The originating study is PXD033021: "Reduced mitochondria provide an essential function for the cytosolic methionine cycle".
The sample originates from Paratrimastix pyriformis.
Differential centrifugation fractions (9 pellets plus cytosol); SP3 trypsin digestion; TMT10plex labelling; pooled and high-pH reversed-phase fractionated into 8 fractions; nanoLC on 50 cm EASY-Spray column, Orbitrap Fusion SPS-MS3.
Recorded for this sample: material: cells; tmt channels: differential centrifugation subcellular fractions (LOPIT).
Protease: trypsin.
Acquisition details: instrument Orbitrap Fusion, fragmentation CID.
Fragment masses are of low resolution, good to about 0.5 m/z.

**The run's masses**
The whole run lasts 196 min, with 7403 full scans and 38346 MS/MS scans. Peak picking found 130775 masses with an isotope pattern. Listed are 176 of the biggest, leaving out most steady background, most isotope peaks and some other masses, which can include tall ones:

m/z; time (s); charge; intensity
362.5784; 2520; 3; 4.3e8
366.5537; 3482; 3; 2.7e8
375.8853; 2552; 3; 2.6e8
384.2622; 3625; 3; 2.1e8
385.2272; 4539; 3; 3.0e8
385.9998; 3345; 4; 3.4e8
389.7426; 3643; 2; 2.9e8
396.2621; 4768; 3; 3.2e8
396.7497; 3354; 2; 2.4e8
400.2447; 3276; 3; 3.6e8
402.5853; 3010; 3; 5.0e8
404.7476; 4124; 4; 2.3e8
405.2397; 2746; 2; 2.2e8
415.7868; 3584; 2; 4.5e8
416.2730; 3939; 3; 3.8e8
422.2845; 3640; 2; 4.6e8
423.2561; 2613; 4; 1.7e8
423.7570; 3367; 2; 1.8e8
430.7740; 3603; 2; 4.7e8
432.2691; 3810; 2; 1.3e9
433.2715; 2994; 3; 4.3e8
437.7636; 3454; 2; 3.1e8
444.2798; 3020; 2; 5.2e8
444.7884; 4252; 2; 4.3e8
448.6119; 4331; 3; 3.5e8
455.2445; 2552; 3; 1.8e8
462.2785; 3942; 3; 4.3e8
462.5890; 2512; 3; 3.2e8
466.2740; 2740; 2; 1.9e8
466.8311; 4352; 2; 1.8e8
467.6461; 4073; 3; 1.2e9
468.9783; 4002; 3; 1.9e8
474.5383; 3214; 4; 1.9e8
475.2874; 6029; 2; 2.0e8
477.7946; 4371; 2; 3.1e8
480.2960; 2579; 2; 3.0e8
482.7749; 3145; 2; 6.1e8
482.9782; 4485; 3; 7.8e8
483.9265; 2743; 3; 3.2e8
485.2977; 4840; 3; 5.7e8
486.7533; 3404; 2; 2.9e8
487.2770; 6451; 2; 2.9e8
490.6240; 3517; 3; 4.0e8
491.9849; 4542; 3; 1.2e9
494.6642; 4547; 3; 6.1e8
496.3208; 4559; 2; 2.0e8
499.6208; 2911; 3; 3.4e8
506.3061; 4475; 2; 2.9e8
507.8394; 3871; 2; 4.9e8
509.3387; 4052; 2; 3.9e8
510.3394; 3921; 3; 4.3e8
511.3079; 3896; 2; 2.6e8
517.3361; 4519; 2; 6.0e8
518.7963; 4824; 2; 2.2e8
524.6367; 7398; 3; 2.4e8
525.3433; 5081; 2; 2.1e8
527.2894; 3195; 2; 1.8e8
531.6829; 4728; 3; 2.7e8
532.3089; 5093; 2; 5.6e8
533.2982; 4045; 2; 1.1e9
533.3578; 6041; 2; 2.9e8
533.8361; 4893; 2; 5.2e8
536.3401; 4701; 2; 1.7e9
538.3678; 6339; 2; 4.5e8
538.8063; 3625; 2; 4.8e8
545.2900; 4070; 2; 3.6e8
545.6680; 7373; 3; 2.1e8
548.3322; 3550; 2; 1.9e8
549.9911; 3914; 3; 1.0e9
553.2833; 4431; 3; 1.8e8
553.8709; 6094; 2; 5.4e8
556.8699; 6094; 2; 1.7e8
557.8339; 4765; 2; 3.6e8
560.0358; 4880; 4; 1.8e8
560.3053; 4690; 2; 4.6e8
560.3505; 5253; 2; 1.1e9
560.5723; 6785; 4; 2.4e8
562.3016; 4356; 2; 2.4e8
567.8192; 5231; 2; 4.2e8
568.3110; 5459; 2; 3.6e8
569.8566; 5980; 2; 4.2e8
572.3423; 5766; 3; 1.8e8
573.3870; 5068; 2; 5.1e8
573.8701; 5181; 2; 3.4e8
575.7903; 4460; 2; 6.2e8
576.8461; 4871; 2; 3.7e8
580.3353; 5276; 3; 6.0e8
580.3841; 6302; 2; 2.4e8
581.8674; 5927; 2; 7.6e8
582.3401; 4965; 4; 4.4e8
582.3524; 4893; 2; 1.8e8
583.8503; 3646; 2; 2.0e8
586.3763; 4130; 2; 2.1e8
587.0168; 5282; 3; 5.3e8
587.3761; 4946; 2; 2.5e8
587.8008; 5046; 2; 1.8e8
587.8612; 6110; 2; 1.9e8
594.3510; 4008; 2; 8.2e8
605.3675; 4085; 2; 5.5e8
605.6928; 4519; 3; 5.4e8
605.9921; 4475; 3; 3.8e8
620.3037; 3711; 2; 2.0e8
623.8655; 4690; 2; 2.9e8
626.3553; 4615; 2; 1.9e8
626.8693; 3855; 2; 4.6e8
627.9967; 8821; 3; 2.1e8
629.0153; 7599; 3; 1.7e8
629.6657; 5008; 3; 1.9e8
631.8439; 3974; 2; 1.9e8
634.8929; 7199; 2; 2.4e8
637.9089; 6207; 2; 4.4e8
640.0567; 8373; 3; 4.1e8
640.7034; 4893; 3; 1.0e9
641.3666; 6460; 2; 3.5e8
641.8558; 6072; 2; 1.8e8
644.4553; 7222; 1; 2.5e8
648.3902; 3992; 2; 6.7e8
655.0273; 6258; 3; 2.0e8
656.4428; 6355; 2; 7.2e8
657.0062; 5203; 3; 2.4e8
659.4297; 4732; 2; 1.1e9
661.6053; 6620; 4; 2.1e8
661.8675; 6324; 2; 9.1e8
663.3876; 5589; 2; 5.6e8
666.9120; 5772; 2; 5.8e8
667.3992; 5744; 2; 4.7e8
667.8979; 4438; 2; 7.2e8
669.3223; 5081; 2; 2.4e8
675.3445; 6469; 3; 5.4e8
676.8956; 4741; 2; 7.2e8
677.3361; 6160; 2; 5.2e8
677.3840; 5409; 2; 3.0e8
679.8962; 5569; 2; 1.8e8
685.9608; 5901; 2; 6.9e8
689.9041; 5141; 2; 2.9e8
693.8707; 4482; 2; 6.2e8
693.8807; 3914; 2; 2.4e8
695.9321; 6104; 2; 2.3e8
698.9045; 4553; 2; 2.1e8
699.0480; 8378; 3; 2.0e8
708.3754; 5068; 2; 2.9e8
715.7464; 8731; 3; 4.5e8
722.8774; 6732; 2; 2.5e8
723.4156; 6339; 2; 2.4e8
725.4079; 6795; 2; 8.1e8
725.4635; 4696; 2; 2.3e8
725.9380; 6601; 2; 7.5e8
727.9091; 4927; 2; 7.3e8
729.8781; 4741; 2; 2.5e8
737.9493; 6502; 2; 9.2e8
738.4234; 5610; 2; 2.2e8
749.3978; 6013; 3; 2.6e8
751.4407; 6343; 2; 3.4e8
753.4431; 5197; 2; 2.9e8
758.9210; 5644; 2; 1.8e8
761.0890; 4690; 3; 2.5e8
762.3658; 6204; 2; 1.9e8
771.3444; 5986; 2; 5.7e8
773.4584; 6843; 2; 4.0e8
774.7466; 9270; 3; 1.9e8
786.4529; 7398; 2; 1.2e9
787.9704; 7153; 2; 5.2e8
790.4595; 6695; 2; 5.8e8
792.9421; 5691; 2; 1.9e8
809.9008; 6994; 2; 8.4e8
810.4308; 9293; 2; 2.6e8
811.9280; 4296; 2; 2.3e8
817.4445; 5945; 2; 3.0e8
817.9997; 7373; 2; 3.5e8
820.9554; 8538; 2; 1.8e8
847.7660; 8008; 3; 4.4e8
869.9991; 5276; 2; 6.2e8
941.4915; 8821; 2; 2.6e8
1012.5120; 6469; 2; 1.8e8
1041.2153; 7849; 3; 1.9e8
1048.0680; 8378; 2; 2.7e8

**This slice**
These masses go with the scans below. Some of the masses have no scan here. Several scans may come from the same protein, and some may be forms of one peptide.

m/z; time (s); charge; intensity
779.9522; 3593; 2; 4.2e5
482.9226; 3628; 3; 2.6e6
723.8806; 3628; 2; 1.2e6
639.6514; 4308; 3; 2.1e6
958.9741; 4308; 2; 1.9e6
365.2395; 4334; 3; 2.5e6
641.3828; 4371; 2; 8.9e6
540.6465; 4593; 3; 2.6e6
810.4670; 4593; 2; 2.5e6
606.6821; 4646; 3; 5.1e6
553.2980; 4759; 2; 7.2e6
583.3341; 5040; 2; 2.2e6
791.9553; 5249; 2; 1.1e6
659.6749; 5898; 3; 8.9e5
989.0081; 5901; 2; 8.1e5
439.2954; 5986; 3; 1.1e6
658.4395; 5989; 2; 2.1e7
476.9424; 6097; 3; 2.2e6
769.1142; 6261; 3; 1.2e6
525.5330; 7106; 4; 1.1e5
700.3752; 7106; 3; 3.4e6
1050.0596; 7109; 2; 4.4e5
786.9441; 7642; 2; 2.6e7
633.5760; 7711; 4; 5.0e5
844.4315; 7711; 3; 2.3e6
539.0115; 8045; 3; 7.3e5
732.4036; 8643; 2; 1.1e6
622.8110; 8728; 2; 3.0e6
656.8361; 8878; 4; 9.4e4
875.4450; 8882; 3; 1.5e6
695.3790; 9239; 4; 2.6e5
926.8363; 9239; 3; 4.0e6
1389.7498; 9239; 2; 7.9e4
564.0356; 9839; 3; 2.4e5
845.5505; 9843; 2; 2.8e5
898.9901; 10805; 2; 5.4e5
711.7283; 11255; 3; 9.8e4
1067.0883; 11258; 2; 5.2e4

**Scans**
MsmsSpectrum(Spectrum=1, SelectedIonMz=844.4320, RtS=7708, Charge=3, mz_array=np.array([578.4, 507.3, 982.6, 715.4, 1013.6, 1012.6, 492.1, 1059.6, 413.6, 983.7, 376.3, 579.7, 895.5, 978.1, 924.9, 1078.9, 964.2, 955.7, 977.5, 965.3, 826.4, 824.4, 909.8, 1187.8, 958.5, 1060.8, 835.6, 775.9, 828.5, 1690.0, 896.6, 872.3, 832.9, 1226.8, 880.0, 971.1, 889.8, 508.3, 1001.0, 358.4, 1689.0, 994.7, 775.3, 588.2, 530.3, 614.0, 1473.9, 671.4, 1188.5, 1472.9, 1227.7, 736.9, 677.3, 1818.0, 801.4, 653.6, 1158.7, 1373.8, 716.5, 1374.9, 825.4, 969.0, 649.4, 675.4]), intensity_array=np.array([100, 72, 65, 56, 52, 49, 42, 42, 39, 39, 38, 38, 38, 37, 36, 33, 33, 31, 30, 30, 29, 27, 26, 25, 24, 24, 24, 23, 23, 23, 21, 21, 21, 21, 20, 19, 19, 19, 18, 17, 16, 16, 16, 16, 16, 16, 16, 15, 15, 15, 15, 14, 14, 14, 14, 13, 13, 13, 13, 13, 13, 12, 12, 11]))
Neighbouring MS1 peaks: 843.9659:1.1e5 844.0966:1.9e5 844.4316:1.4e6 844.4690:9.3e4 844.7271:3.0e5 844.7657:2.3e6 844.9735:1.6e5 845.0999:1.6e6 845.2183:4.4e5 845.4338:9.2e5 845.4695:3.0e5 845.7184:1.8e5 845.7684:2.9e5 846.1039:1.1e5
Matched peaks:
ion	m/z
y3	578.4
y2	507.3
b7	982.6
y4	715.4
y7	1059.6
b7 isotope	983.7
y1	376.3
b6	895.5
b17^2	1078.9
b15^2	977.5
y5-NH3	826.4
b5	824.4
y6	958.5
y7 isotope	1060.8
b6 isotope	896.6
b9	1226.8
y2 isotope	508.3
y4^2 or y1-H2O	358.4
b13	1689.0
y11^2	775.3
y7^2	530.3
b9^2	614.0
b9 isotope	1227.7
b11^2	736.9
b4	677.3
y9^2	653.6
y8	1158.7
b10	1373.8
y4 isotope	716.5
b10 isotope	1374.9
b5 isotope	825.4
a4	649.4
Sequence: [+229.1629]-FDQGFASPFFVTDQHAMK[+229.1629], firm
Source protein: Chaperonin 60 (PAPYR_10635, B0F464)

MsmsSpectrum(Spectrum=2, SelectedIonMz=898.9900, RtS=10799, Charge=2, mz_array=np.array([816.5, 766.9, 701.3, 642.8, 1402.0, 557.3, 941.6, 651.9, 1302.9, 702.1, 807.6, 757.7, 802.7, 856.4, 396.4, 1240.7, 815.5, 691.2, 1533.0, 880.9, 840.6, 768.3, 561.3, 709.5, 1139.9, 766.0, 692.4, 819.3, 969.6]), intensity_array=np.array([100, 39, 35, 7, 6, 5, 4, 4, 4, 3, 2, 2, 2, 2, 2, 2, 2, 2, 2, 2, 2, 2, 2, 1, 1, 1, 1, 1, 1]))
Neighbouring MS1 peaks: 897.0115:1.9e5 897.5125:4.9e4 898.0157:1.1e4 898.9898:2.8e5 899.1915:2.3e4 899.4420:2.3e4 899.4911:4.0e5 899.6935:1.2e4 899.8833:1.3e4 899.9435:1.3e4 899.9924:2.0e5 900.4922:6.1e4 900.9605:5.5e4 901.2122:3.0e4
Matched peaks:
ion	m/z
b11	1402.0
b3	557.3
b7	941.6
b10	1302.9
y7	856.4
y3	396.4
y11	1240.7
b12	1533.0
b6	840.6
Sequence: [+229.1629]-LTLPADTPTYVMVF, good
Source protein: 97 kDa heat shock protein (PAPYR_1497, A0ABQ8UTH8)

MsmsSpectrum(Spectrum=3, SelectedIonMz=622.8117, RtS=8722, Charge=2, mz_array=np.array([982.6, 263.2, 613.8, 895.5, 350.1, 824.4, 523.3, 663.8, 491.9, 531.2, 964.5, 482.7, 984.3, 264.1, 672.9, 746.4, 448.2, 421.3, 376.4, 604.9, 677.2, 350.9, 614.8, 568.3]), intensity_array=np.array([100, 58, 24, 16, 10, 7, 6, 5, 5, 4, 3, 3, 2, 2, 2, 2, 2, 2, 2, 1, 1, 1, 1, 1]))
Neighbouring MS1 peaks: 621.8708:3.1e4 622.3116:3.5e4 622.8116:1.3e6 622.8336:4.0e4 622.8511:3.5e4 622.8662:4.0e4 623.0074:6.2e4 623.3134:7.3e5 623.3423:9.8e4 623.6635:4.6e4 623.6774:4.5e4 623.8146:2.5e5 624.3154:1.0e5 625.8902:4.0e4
Compared with scan 1, the neutral mass is about 1286.67 Da lighter. Recurring here: scan 1's b5, b6 and b7.
Matched peaks:
ion	m/z
b7	982.6
y2	263.2
prec-H2O^2	613.8
b6	895.5
y3	350.1
b5	824.4
b7-H2O	964.5
y3 isotope	350.9
Sequence: [+229.1629]-FDQGFASPF, firm
Source protein: Chaperonin 60 (PAPYR_10635, B0F464)

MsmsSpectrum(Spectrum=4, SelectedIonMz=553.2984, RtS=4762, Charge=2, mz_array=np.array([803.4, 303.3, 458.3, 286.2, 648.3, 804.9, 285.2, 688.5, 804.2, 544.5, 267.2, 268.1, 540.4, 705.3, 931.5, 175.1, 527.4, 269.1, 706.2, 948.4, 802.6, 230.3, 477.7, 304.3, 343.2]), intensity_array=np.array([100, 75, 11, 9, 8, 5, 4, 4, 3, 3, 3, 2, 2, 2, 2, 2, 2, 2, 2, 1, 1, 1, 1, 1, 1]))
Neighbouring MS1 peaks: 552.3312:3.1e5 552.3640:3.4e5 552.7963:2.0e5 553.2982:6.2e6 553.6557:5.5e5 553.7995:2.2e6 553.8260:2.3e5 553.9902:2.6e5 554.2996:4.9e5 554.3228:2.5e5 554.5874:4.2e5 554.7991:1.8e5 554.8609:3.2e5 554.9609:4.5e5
Matched peaks:
ion	m/z
b5	803.4
y2	303.3
b2	458.3
y2-NH3	286.2
y5	648.3
y2-H2O	285.2
b4	688.5
b5 isotope	804.2
prec-H2O^2	544.5
b3-NH3	540.4
b6	931.5
y1	175.1
Sequence: [+229.1629]-LDVMDQR, good
Source protein: Chaperonin 60 (PAPYR_10635, B0F464)

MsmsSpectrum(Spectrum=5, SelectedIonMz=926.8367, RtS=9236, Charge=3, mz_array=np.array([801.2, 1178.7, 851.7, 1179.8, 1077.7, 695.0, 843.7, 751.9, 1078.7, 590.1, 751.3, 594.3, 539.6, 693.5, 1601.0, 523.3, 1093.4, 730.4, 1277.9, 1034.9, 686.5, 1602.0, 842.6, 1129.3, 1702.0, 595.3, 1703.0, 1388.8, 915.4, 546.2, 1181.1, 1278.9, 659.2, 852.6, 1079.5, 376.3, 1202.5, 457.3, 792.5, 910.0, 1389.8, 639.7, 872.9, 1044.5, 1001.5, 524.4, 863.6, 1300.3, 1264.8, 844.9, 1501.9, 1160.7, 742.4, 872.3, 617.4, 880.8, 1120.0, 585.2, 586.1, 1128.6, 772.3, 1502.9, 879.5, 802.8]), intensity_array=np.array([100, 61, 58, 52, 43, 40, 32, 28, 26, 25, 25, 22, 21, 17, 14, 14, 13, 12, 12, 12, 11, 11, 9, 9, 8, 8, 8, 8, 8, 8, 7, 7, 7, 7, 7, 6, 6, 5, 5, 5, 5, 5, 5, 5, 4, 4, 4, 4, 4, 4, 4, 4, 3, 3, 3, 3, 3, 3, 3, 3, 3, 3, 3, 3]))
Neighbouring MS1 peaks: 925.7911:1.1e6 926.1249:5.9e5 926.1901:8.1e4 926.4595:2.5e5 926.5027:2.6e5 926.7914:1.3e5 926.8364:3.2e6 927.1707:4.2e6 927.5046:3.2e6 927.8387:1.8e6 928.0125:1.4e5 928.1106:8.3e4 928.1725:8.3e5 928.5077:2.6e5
Matched peaks:
ion	m/z
b13^2	801.2
y8	1178.7
b14^2	851.7
y8 isotope	1179.8
y7	1077.7
b11^2	695.0
b5	843.7
y7 isotope	1078.7
y8^2	590.1
b12^2	751.3
y3	594.3
y7^2	539.6
y4	693.5
b13	1601.0
y2	523.3
b18^2	1093.4
b4	730.4
y9	1277.9
b17-H2O^2	1034.9
b13 isotope	1602.0
b14-H2O^2	842.6
b14	1702.0
y3 isotope	595.3
b14 isotope	1703.0
b11	1388.8
y9 isotope	1278.9
y1	376.3
b2	457.3
b11 isotope	1389.8
y9^2	639.7
b7	1044.5
y2 isotope	524.4
b12	1501.9
y8-H2O	1160.7
b12-H2O^2	742.4
b3	617.4
b19^2	1128.6
b12 isotope	1502.9
y5	879.5
Sequence: [+229.1629]-QVC[+57.0215]ILSNDGGDLVTPTWVAFK[+229.1629], firm
Source protein: 97 kDa heat shock protein (PAPYR_1497, A0ABQ8UTH8)

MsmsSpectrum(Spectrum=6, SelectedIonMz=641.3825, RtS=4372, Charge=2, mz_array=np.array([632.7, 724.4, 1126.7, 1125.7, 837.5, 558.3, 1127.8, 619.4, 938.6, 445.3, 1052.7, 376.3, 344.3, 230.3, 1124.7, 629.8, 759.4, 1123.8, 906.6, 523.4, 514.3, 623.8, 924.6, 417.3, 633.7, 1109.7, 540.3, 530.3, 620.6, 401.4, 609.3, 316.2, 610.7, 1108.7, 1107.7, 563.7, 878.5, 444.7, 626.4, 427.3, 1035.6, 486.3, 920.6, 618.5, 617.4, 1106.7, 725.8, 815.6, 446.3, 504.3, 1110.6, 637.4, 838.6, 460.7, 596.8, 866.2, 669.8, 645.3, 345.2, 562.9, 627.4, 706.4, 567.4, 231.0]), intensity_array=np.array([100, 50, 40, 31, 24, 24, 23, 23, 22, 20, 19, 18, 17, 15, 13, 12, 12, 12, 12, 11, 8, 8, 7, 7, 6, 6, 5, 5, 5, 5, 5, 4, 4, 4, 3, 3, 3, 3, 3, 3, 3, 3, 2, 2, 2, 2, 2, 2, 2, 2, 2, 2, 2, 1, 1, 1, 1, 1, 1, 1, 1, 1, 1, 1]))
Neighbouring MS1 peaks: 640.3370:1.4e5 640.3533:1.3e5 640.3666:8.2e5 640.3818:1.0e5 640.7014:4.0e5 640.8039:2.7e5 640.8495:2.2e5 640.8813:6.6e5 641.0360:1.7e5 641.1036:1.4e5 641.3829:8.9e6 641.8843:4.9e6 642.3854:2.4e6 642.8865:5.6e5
Matched peaks:
ion	m/z
prec-H2O^2	632.7
y4	724.4
y5	837.5
b3	558.3
y3-H2O	619.4
y6	938.6
b2	445.3
y1	376.3
b1	344.3
b5	759.4
b6	906.6
y2	523.4
a2	417.3
b3-H2O	540.3
a3	530.3
a1	316.2
a6	878.5
b2-H2O	427.3
y6-H2O	920.6
a4	617.4
b2 isotope	446.3
y3	637.4
y5 isotope	838.6
Sequence: [+229.1629]-NTISNFK[+229.1629], firm
Source protein: 97 kDa heat shock protein (PAPYR_1497, A0ABQ8UTH8)

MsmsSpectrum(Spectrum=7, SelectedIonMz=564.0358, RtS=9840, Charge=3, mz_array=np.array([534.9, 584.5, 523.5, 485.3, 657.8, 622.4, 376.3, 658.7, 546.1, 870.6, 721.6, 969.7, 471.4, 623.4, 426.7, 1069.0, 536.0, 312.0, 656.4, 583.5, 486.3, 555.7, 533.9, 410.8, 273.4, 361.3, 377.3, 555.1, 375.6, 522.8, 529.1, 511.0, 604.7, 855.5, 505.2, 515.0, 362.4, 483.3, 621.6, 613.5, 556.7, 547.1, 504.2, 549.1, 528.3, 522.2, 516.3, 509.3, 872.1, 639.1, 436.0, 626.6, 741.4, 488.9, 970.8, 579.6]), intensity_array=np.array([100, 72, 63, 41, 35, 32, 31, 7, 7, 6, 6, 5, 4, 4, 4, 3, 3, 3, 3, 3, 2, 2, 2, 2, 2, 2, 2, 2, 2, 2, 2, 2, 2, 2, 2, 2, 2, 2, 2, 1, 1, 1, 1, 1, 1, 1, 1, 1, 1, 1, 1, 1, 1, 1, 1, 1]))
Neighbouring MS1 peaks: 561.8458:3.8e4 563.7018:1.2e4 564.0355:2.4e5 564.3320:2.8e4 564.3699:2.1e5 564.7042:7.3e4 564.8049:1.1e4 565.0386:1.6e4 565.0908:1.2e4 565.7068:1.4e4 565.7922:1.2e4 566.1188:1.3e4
Matched peaks:
ion	m/z
b8^2	534.9
b9^2	584.5
y2	523.5
b7^2	485.3
b10^2	657.8
y3	622.4
y1	376.3
b6	870.6
y4	721.6
b7	969.7
y3 isotope	623.4
y5^2	410.8
y4^2	361.3
y1 isotope	377.3
b7 isotope	970.8
Sequence: [+229.1629]-LALLTEVVVFK[+229.1629], firm
Source protein: Nucleolar complex-associated protein 3 (PAPYR_877, A0ABQ8UT17)

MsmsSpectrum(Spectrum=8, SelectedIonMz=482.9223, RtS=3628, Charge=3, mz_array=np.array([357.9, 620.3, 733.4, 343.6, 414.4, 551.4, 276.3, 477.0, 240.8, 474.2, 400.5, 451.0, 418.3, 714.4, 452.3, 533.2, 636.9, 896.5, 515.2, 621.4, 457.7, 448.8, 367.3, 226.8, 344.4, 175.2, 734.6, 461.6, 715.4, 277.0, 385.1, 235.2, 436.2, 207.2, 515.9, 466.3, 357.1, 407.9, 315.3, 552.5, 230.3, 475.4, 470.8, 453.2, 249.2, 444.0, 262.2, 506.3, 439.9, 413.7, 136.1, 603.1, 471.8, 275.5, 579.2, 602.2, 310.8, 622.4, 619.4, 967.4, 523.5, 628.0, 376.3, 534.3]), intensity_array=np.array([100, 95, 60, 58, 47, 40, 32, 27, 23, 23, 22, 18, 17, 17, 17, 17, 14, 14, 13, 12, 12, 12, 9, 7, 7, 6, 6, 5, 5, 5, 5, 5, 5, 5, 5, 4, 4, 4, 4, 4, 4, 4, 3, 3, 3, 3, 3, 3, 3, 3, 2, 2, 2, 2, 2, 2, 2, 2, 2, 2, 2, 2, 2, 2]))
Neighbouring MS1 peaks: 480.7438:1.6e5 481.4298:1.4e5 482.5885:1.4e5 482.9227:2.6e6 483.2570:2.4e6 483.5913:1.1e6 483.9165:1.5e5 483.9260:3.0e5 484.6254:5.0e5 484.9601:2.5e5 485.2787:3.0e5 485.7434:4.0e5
Matched peaks:
ion	m/z
b4^2	357.9
y5	620.3
y6	733.4
b5^2	414.4
b3	551.4
b3^2	276.3
prec-H2O^3	477.0
b2^2	240.8
y3	418.3
b4	714.4
a2	452.3
y4	533.2
b9^2	636.9
y7	896.5
y4-H2O or b7^2	515.2
y5 isotope	621.4
b6^2	457.7
y7^2 or b6-H2O^2	448.8
y6^2	367.3
y1	175.2
a1	315.3
b3 isotope	552.5
imm(Y)	136.1
y5^2	310.8
y8	967.4
y4 isotope	534.3
Sequence: [+229.1629]-LHAYLSDQDR, firm
Source protein: 97 kDa heat shock protein (PAPYR_1497, A0ABQ8UTH8)

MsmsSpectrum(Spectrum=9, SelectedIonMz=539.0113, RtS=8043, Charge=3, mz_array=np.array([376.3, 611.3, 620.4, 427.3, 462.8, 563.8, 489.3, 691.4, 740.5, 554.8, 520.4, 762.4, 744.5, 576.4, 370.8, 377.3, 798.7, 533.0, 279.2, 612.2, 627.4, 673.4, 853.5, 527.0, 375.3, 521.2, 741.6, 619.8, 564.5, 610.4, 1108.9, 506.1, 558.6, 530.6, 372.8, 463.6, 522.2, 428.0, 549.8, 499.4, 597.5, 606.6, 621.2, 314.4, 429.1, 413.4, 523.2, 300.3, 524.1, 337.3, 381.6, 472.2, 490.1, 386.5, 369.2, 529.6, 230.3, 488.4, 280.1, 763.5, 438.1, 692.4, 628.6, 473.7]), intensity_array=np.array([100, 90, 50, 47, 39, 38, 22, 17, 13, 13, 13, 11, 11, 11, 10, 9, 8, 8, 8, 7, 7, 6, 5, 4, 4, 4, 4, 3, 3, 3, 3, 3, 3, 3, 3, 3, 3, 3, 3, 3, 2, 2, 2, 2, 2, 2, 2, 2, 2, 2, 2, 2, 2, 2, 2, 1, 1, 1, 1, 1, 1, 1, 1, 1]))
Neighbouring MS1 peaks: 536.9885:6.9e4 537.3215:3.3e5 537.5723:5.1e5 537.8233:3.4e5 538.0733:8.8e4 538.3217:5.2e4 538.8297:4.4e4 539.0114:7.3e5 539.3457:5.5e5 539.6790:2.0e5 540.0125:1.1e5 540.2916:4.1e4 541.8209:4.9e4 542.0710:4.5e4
Matched peaks:
ion	m/z
y1	376.3
b10-H2O^2	611.3
b10^2	620.4
b6^2	427.3
b7^2	462.8
b9^2	563.8
y2	489.3
y4	691.4
b5	740.5
b9-H2O^2	554.8
b8^2	520.4
y5	762.4
y5-H2O	744.5
y3	576.4
b5^2	370.8
y1 isotope	377.3
b4	627.4
y4-H2O	673.4
b6	853.5
b5 isotope	741.6
b4-NH3	610.4
y5-H2O^2	372.8
y8-H2O^2	549.8
b3	499.4
y5 isotope	763.5
y4 isotope	692.4
Sequence: [+229.1629]-VGIQIIADSLK[+229.1629], firm
Source protein: Chaperonin 60 (PAPYR_10635, B0F464)

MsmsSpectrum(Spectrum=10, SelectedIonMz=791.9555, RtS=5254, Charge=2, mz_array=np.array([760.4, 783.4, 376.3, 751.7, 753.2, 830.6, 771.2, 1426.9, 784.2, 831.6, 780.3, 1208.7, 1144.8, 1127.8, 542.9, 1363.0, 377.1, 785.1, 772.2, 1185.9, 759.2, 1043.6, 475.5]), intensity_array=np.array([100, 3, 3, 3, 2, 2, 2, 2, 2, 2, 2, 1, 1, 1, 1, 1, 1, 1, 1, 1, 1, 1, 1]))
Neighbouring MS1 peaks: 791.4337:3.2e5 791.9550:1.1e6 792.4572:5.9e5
Matched peaks:
ion	m/z
y1	376.3
y1 isotope	377.1
Sequence: [+229.1629]-YM[+15.9949]NVGANLVK[+229.1629], good
Source protein: Chaperonin 60 (PAPYR_10635, B0F464)

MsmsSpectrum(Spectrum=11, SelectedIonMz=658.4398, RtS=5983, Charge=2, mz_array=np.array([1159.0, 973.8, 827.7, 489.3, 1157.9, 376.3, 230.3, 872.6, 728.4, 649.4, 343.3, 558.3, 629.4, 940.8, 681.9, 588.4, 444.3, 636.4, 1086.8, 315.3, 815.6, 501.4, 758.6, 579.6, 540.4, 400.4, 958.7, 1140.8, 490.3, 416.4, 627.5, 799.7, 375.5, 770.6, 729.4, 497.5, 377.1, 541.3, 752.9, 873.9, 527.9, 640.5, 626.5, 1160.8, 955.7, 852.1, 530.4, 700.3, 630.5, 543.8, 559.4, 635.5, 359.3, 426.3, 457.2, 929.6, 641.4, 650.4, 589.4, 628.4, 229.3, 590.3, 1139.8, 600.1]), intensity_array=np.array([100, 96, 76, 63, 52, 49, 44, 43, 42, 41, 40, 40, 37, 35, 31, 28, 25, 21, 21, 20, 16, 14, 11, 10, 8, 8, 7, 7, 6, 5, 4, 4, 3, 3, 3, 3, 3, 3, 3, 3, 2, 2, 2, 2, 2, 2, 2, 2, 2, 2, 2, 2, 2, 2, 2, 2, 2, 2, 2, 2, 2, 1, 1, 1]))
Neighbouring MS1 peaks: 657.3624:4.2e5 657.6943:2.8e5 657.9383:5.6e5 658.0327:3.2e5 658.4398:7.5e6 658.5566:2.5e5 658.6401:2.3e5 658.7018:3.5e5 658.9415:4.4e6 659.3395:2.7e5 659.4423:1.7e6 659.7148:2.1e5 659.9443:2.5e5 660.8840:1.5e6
Matched peaks:
ion	m/z
y8	973.8
b7	827.7
y2	489.3
y1	376.3
y7	872.6
b6	728.4
prec-H2O^2	649.4
b1	343.3
b4	558.3
b8	940.8
y3	588.4
b2	444.3
a1	315.3
y6	815.6
b3	501.4
y5	758.6
b4-H2O	540.4
y2 isotope	490.3
a2	416.4
a7	799.7
b6 isotope	729.4
b4-H2O isotope	541.3
y8-H2O	955.7
a4	530.4
b4 isotope	559.4
y3 isotope	589.4
Sequence: [+229.1629]-LTGGVAVLK[+229.1629], firm
Source protein: Chaperonin 60 (PAPYR_10635, B0F464)

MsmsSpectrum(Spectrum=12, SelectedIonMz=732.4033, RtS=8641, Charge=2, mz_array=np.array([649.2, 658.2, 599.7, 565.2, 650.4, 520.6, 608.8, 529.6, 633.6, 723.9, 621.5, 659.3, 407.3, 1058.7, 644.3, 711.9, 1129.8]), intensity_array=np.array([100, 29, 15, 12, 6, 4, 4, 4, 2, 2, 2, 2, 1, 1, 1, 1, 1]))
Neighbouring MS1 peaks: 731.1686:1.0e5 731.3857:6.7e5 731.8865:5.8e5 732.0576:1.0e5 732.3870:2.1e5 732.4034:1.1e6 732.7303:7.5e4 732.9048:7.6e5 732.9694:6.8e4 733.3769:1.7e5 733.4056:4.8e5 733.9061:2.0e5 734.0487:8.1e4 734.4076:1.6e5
Matched peaks:
ion	m/z
y4	407.3
Sequence: [+229.1629]-TALVDAASVASVM, tentative
Source protein: Chaperonin 60 (PAPYR_10635, B0F464), if the peptide is right

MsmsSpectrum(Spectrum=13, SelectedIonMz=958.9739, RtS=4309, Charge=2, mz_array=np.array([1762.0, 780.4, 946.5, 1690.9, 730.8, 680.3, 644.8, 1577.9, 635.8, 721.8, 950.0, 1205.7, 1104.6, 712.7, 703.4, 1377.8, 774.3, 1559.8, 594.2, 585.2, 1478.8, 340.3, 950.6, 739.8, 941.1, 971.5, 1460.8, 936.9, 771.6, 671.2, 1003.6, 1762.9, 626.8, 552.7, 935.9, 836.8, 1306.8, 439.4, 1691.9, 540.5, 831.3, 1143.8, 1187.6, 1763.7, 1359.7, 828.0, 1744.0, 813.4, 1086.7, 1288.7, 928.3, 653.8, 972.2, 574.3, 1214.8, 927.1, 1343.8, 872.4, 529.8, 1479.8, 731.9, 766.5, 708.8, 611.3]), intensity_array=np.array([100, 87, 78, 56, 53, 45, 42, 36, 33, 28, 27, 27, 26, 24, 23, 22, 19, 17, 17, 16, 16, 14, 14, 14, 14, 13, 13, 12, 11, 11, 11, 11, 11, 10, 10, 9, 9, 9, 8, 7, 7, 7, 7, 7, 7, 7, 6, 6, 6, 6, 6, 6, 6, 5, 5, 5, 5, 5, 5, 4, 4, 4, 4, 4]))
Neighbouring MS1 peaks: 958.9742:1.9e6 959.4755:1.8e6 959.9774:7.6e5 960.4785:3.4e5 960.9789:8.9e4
Matched peaks:
ion	m/z
b16	1762.0
b7	946.5
b15	1690.9
b14	1577.9
prec-H2O^2	950.0
b10	1205.7
b9	1104.6
y7	712.7
b4	703.4
b12	1377.8
b5	774.3
b14-H2O	1559.8
b13	1478.8
y3	340.3
y10	971.5
b13-H2O	1460.8
b8	1003.6
b16 isotope	1762.9
b11	1306.8
y4	439.4
b15 isotope	1691.9
y5	540.5
y12	1143.8
b10-H2O	1187.6
b12-H2O	1359.7
b16-H2O	1744.0
b11-H2O	1288.7
b3	574.3
y13	1214.8
y14	1343.8
b13 isotope	1479.8
Sequence: [+229.1629]-TNEEAGDGTTTATVLAH, firm
Source protein: Chaperonin 60 (PAPYR_10635, B0F464)

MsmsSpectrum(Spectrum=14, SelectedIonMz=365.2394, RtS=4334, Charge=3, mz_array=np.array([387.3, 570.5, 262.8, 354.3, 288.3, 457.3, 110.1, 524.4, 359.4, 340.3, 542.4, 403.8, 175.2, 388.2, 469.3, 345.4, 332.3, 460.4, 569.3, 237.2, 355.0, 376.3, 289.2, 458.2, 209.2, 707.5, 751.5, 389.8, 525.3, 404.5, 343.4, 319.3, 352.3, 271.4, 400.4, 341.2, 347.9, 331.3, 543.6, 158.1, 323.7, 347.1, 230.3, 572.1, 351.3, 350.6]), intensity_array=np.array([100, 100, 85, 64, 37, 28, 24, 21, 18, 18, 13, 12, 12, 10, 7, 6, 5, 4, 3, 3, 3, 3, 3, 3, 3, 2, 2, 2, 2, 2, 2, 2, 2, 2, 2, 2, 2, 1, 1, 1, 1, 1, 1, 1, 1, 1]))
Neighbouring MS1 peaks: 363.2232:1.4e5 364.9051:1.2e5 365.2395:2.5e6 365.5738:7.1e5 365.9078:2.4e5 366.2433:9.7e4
Matched peaks:
ion	m/z
y3	387.3
b4	570.5
y4^2	262.8
b5^2	354.3
y2	288.3
b3	457.3
imm(H)	110.1
y4	524.4
prec-H2O^3	359.4
a4	542.4
b6^2	403.8
y1	175.2
y3 isotope	388.2
b5-H2O^2	345.4
b7^2	460.4
y7^2	376.3
b3 isotope	458.2
b5	707.5
y7	751.5
y4 isotope	525.3
Sequence: [+229.1629]-IGGLHVLR, firm
Source protein: 97 kDa heat shock protein (PAPYR_1497, A0ABQ8UTH8)

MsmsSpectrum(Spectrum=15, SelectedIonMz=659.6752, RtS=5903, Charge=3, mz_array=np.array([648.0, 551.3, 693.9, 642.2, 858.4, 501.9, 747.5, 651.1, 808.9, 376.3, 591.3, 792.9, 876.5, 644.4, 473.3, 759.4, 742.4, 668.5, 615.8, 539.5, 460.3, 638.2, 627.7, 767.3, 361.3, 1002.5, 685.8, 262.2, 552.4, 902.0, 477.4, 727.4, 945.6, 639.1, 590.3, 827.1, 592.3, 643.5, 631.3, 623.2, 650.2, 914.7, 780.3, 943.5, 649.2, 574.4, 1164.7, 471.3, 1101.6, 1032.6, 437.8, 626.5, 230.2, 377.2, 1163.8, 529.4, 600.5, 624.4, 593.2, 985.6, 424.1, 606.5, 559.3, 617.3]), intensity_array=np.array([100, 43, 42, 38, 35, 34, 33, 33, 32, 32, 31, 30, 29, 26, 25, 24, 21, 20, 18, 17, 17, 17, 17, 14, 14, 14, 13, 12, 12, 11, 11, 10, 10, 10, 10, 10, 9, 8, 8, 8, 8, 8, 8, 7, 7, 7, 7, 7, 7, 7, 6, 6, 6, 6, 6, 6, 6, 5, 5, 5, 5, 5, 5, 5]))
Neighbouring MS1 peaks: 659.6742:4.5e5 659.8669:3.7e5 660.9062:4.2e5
Matched peaks:
ion	m/z
b8^2	551.3
b11^2	693.9
b14^2	858.4
b7^2	501.9
y7	747.5
b13^2	808.9
y5	591.3
y8	876.5
b10^2	644.4
b12^2	759.4
b4-H2O	742.4
b9^2	615.8
y4	460.3
y3	361.3
b7	1002.5
y2	262.2
b15^2	902.0
b6	945.6
y5 isotope	592.3
b3	631.3
y5-NH3	574.4
b2	471.3
b8	1101.6
y10	1032.6
y12-H2O^2	600.5
b7-NH3	985.6
Sequence: [+229.1629]-QIC[+57.0215]ENAGVEGVMVVSR, firm
Source protein: Chaperonin 60 (PAPYR_10635, B0F464)

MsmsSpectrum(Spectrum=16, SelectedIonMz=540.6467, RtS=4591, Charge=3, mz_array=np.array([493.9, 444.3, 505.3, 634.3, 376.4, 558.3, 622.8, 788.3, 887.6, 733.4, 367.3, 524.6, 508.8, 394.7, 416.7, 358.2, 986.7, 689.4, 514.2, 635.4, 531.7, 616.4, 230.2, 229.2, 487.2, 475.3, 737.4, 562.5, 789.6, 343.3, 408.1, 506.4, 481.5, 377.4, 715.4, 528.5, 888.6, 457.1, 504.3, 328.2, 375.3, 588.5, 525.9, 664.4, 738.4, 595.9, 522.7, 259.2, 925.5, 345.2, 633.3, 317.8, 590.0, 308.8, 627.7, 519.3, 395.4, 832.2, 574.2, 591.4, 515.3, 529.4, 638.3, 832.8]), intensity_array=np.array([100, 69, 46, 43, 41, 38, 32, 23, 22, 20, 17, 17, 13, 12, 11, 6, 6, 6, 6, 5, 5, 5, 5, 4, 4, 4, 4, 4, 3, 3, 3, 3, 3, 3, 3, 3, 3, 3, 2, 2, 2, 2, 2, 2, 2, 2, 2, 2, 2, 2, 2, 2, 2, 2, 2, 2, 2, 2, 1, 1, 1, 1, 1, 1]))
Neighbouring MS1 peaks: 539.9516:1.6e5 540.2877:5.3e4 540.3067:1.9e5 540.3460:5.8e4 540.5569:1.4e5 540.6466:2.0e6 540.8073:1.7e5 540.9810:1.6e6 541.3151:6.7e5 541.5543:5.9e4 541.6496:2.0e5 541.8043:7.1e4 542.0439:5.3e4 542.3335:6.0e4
Matched peaks:
ion	m/z
b8^2	493.9
b7^2	444.3
y2	505.3
y3	634.3
y1	376.4
b9^2	558.3
b10^2	622.8
b6	788.3
b7	887.6
y4	733.4
y4^2	367.3
b6^2	394.7
y5^2	416.7
b8	986.7
b5	689.4
y3 isotope	635.4
y3-H2O	616.4
y2 isotope	506.4
y1 isotope	377.4
b7 isotope	888.6
Sequence: [+229.1629]-ATSEAVVVEEK[+229.1629], firm
Source protein: Chaperonin 60 (PAPYR_10635, B0F464)

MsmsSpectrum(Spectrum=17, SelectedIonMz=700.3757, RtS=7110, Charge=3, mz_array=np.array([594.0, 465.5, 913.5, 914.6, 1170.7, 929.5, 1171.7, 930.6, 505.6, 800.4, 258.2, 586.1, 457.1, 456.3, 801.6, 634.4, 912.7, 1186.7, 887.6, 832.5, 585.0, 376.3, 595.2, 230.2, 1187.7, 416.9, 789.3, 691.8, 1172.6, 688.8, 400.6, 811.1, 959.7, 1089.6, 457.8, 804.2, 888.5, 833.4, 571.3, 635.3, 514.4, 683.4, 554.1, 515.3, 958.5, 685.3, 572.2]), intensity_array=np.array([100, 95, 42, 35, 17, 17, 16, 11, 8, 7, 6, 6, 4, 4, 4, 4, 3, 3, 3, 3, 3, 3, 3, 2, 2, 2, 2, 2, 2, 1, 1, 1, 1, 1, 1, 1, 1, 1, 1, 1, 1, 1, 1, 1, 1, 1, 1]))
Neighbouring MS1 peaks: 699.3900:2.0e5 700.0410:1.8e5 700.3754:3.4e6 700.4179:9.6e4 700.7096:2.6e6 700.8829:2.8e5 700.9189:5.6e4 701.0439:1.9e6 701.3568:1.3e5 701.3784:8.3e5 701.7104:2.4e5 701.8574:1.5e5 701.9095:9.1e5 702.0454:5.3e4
Matched peaks:
ion	m/z
y8^2	594.0
y6^2	465.5
b6	913.5
b8	1170.7
y6	929.5
b8 isotope	1171.7
y6 isotope	930.6
b5	800.4
b8^2	586.1
b5 isotope	801.6
y8	1186.7
y5	832.5
y8-H2O^2	585.0
y1	376.3
y8 isotope	1187.7
y7	1089.6
y5 isotope	833.4
Sequence: [+229.1629]-IDINDLPC[+57.0215]PPTEEK[+229.1629], firm
Source protein: 97 kDa heat shock protein (PAPYR_1497, A0ABQ8UTH8)

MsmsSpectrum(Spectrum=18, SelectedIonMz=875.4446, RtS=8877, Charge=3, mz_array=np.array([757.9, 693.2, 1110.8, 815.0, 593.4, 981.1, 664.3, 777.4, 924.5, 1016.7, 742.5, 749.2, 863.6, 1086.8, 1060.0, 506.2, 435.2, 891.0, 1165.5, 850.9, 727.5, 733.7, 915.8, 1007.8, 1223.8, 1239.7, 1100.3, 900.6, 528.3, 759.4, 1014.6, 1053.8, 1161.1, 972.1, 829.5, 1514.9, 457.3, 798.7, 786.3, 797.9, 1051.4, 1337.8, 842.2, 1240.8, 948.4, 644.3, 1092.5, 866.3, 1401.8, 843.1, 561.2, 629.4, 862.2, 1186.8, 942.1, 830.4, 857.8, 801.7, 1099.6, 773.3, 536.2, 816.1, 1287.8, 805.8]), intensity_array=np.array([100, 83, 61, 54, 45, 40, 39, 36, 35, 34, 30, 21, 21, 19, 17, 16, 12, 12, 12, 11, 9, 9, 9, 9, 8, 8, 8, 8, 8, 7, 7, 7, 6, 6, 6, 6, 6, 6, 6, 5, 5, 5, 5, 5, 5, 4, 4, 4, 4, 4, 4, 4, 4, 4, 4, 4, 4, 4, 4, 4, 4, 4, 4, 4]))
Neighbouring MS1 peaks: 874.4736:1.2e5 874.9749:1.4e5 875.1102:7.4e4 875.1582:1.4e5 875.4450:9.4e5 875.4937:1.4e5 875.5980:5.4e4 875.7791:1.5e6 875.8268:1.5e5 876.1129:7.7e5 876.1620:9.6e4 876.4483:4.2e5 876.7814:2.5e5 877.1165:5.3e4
Matched peaks:
ion	m/z
b13^2	757.9
y5	593.4
b17^2	981.1
y6	664.3
y7	777.4
y8	924.5
b18^2	1016.7
b5	742.5
b13-H2O^2	749.2
b20-H2O^2	1086.8
b19^2	1060.0
y4	506.2
y3	435.2
b15^2	850.9
b16-H2O^2	915.8
b18-H2O^2	1007.8
y11	1223.8
b7	900.6
b3	528.3
y7-H2O	759.4
b8	1014.6
b21^2	1161.1
b17-H2O^2	972.1
b6	829.5
b13	1514.9
b2	457.3
b14^2	786.3
y12	1337.8
y10-H2O	1092.5
b12	1401.8
b4	629.4
b10	1186.8
y18^2	942.1
b6 isotope	830.4
b11	1287.8
Sequence: [+229.1629]-QVATISANGDTNIGEFIASAMER, firm
Source protein: Chaperonin 60 (PAPYR_10635, B0F464)

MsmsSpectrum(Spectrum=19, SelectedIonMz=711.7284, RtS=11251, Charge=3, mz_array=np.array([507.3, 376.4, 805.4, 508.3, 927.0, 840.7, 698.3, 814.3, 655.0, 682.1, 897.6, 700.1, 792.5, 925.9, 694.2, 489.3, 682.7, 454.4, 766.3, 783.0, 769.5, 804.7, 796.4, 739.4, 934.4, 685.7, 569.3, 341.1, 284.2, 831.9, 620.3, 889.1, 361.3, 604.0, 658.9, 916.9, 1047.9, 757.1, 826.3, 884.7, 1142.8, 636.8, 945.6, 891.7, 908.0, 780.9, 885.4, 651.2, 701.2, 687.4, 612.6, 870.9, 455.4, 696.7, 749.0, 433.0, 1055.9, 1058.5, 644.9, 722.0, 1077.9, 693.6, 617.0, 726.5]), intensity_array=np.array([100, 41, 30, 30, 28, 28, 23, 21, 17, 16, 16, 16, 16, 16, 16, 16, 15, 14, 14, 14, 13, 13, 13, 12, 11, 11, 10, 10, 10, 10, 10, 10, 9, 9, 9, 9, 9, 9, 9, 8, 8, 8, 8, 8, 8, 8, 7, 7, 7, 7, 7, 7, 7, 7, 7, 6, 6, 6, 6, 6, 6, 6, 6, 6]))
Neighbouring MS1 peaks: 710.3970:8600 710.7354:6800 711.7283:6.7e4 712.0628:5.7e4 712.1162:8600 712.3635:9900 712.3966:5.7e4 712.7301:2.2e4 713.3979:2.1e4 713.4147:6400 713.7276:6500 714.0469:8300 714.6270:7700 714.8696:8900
Matched peaks:
ion	m/z
y2	507.3
y1	376.4
b17-H2O^2	805.4
y2 isotope	508.3
y14^2	840.7
b17^2	814.3
y5	792.5
y16^2	925.9
y2-H2O	489.3
b5	454.4
y13^2	783.0
b8	739.4
b6	569.3
b4	341.1
b3	284.2
y3	620.3
b9	826.3
y6	891.7
y12^2	726.5
Sequence: [+42.0106]-AAVGIDLGSEVSTVATLMK[+229.1629], firm
Source protein: 97 kDa heat shock protein (PAPYR_1497, A0ABQ8UTH8)

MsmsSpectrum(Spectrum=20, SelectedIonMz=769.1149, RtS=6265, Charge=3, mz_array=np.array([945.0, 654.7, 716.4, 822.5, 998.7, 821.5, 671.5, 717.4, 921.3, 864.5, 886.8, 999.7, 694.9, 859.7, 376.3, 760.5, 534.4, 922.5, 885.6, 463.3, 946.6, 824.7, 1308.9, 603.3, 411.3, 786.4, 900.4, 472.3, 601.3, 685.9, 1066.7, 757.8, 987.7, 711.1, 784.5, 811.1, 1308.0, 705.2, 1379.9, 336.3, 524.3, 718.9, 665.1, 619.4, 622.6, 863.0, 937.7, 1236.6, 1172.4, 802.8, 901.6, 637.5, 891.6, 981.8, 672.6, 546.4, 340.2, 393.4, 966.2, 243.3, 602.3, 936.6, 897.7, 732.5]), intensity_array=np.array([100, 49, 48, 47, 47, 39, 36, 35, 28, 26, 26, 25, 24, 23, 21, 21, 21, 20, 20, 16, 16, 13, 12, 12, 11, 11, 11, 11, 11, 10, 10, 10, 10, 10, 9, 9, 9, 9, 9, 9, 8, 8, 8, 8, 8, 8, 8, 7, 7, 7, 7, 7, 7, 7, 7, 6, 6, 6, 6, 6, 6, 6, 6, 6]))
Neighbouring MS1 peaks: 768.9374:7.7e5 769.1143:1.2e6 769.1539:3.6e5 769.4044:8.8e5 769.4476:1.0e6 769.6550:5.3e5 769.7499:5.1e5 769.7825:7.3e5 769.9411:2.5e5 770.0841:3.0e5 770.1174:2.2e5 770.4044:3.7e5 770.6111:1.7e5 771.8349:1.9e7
Matched peaks:
ion	m/z
y12^2	654.7
b8	998.7
y4	671.5
b17^2	886.8
b8 isotope	999.7
y1	376.3
y14^2	760.5
y3	534.4
b7	885.6
y2	463.3
b6	786.4
y13^2	711.1
y5	784.5
b14^2	705.2
y4^2	336.3
y4 isotope	672.6
y6	897.7
Sequence: [+229.1629]-AAVEEGVLPGGGAALLHASK[+229.1629], good
Source protein: Chaperonin 60 (PAPYR_10635, B0F464)

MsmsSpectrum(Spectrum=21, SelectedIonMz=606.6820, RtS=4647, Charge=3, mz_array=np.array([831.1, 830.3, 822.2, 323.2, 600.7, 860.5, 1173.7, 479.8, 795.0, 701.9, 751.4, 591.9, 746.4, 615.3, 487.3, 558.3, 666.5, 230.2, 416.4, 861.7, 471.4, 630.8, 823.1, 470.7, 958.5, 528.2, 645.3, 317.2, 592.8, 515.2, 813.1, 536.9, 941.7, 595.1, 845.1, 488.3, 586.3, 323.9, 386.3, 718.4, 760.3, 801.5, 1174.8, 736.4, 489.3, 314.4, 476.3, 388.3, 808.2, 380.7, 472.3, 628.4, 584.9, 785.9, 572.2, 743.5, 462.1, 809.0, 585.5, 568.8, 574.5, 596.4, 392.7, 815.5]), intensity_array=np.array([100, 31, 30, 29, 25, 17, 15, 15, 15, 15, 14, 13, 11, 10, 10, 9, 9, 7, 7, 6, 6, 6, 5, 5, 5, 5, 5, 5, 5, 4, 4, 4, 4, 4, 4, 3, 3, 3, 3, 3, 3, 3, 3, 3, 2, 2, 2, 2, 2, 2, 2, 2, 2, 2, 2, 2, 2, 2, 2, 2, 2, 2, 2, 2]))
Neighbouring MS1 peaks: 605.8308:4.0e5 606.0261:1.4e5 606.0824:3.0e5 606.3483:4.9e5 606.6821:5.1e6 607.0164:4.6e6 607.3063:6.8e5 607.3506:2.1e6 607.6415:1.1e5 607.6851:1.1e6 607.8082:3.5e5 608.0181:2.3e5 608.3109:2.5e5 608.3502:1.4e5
Matched peaks:
ion	m/z
b12^2	822.2
y3^2	323.2
prec-H2O^3	600.7
b7	860.5
b10	1173.7
y11^2	701.9
y12^2	751.4
b6	746.4
b5	615.3
b3	487.3
b4	558.3
y10^2	666.5
b2	416.4
y9^2	630.8
y6	958.5
b1	317.2
y7^2	536.9
b3 isotope	488.3
b10 isotope	1174.8
a2	388.3
Sequence: [+229.1629]-SVAAGMNPTDLK[+229.1629]R, firm
Source protein: Chaperonin 60 (PAPYR_10635, B0F464)

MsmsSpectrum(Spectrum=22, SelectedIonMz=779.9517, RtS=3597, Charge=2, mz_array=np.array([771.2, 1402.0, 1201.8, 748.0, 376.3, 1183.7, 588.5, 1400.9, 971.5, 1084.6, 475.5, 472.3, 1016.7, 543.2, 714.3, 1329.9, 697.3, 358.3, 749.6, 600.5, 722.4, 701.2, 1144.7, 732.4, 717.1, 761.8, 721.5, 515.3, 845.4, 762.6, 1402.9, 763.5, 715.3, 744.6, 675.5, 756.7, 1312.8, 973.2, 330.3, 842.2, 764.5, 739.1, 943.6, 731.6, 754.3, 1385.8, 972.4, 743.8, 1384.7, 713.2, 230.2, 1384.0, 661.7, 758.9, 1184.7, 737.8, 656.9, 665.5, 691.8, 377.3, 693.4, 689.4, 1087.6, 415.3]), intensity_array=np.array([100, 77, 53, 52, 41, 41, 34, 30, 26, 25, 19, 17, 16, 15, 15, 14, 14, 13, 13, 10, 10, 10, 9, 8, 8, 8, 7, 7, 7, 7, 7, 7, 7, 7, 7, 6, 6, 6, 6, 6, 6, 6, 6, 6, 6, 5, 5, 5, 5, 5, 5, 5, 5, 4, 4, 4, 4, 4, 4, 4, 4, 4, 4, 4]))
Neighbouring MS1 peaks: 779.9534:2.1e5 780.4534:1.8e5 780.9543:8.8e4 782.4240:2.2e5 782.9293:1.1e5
Matched peaks:
ion	m/z
prec-H2O^2	771.2
y10	1201.8
y1	376.3
b10	1183.7
y3	588.5
b8	971.5
b9	1084.6
y2	475.5
b3	472.3
y7	1016.7
b4	543.2
b6	714.3
b6-NH3	697.3
b1	358.3
b5	600.5
y9	1144.7
a4	515.3
b6 isotope	715.3
a1	330.3
b8 isotope	972.4
y1 isotope	377.3
y8	1087.6
b2	415.3
Sequence: [+229.1629]-QGGAGNQELVK[+229.1629], firm
Source protein: Chaperonin 60 (PAPYR_10635, B0F464)

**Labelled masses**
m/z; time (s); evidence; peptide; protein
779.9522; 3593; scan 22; [+229.1629]-QGGAGNQELVK[+229.1629]; Chaperonin 60 (B0F464)
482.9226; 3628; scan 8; [+229.1629]-LHAYLSDQDR; 97 kDa heat shock protein (A0ABQ8UTH8)
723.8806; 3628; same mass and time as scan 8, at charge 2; [+229.1629]-LHAYLSDQDR; 97 kDa heat shock protein (A0ABQ8UTH8)
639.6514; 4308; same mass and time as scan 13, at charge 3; [+229.1629]-TNEEAGDGTTTATVLAH; Chaperonin 60 (B0F464)
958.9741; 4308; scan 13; [+229.1629]-TNEEAGDGTTTATVLAH; Chaperonin 60 (B0F464)
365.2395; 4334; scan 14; [+229.1629]-IGGLHVLR; 97 kDa heat shock protein (A0ABQ8UTH8)
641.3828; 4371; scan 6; [+229.1629]-NTISNFK[+229.1629]; 97 kDa heat shock protein (A0ABQ8UTH8)
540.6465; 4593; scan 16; [+229.1629]-ATSEAVVVEEK[+229.1629]; Chaperonin 60 (B0F464)
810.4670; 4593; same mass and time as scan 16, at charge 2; [+229.1629]-ATSEAVVVEEK[+229.1629]; Chaperonin 60 (B0F464)
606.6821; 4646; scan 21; [+229.1629]-SVAAGMNPTDLK[+229.1629]R; Chaperonin 60 (B0F464)
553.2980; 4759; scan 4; [+229.1629]-LDVMDQR; Chaperonin 60 (B0F464)
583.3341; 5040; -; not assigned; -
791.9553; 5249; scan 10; [+229.1629]-YM[+15.9949]NVGANLVK[+229.1629]; Chaperonin 60 (B0F464)
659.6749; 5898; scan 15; [+229.1629]-QIC[+57.0215]ENAGVEGVMVVSR; Chaperonin 60 (B0F464)
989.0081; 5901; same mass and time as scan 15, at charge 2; [+229.1629]-QIC[+57.0215]ENAGVEGVMVVSR; Chaperonin 60 (B0F464)
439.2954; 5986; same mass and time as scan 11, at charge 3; [+229.1629]-LTGGVAVLK[+229.1629]; Chaperonin 60 (B0F464)
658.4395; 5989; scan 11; [+229.1629]-LTGGVAVLK[+229.1629]; Chaperonin 60 (B0F464)
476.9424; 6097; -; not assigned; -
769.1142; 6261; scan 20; [+229.1629]-AAVEEGVLPGGGAALLHASK[+229.1629]; Chaperonin 60 (B0F464)
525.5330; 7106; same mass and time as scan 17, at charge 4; [+229.1629]-IDINDLPC[+57.0215]PPTEEK[+229.1629]; 97 kDa heat shock protein (A0ABQ8UTH8)
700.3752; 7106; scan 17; [+229.1629]-IDINDLPC[+57.0215]PPTEEK[+229.1629]; 97 kDa heat shock protein (A0ABQ8UTH8)
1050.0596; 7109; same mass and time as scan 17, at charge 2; [+229.1629]-IDINDLPC[+57.0215]PPTEEK[+229.1629]; 97 kDa heat shock protein (A0ABQ8UTH8)
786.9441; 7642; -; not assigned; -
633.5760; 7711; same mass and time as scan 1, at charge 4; [+229.1629]-FDQGFASPFFVTDQHAMK[+229.1629]; Chaperonin 60 (B0F464)
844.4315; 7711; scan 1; [+229.1629]-FDQGFASPFFVTDQHAMK[+229.1629]; Chaperonin 60 (B0F464)
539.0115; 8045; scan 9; [+229.1629]-VGIQIIADSLK[+229.1629]; Chaperonin 60 (B0F464)
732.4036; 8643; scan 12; [+229.1629]-TALVDAASVASVM (uncertain); Chaperonin 60 (B0F464), if the peptide is right
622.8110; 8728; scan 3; [+229.1629]-FDQGFASPF; Chaperonin 60 (B0F464)
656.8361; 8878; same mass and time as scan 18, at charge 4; [+229.1629]-QVATISANGDTNIGEFIASAMER; Chaperonin 60 (B0F464)
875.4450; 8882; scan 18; [+229.1629]-QVATISANGDTNIGEFIASAMER; Chaperonin 60 (B0F464)
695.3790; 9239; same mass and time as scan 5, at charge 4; [+229.1629]-QVC[+57.0215]ILSNDGGDLVTPTWVAFK[+229.1629]; 97 kDa heat shock protein (A0ABQ8UTH8)
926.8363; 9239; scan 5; [+229.1629]-QVC[+57.0215]ILSNDGGDLVTPTWVAFK[+229.1629]; 97 kDa heat shock protein (A0ABQ8UTH8)
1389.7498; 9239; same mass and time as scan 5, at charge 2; [+229.1629]-QVC[+57.0215]ILSNDGGDLVTPTWVAFK[+229.1629]; 97 kDa heat shock protein (A0ABQ8UTH8)
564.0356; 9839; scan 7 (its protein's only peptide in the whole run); [+229.1629]-LALLTEVVVFK[+229.1629]; Nucleolar complex-associated protein 3 (A0ABQ8UT17) (rests on one peptide)
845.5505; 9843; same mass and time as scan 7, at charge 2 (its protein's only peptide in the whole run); [+229.1629]-LALLTEVVVFK[+229.1629]; Nucleolar complex-associated protein 3 (A0ABQ8UT17) (rests on one peptide)
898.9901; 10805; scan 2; [+229.1629]-LTLPADTPTYVMVF; 97 kDa heat shock protein (A0ABQ8UTH8)
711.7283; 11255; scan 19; [+42.0106]-AAVGIDLGSEVSTVATLMK[+229.1629]; 97 kDa heat shock protein (A0ABQ8UTH8)
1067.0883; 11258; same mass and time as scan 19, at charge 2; [+42.0106]-AAVGIDLGSEVSTVATLMK[+229.1629]; 97 kDa heat shock protein (A0ABQ8UTH8)

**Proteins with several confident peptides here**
- Scans 1, 3, 4, 9, 10, 11, 13, 15, 16, 18, 20, 21 and 22: 13 peptides of Chaperonin 60 (PAPYR_10635, B0F464). These scans cover residues 81-90, 96-112, 121-133, 161-183, 210-227, 349-359, 389-397, 422-441, 450-467, 472-487 and 535-545 of its 561 residues. Scan 12 may belong here too.
- Scans 2, 5, 6, 8, 14, 17 and 19: 7 peptides of 97 kDa heat shock protein (PAPYR_1497, A0ABQ8UTH8). These scans cover residues 2-20, 32-52, 73-79, 178-185, 202-215, 482-495 and 731-740 of its 964 residues.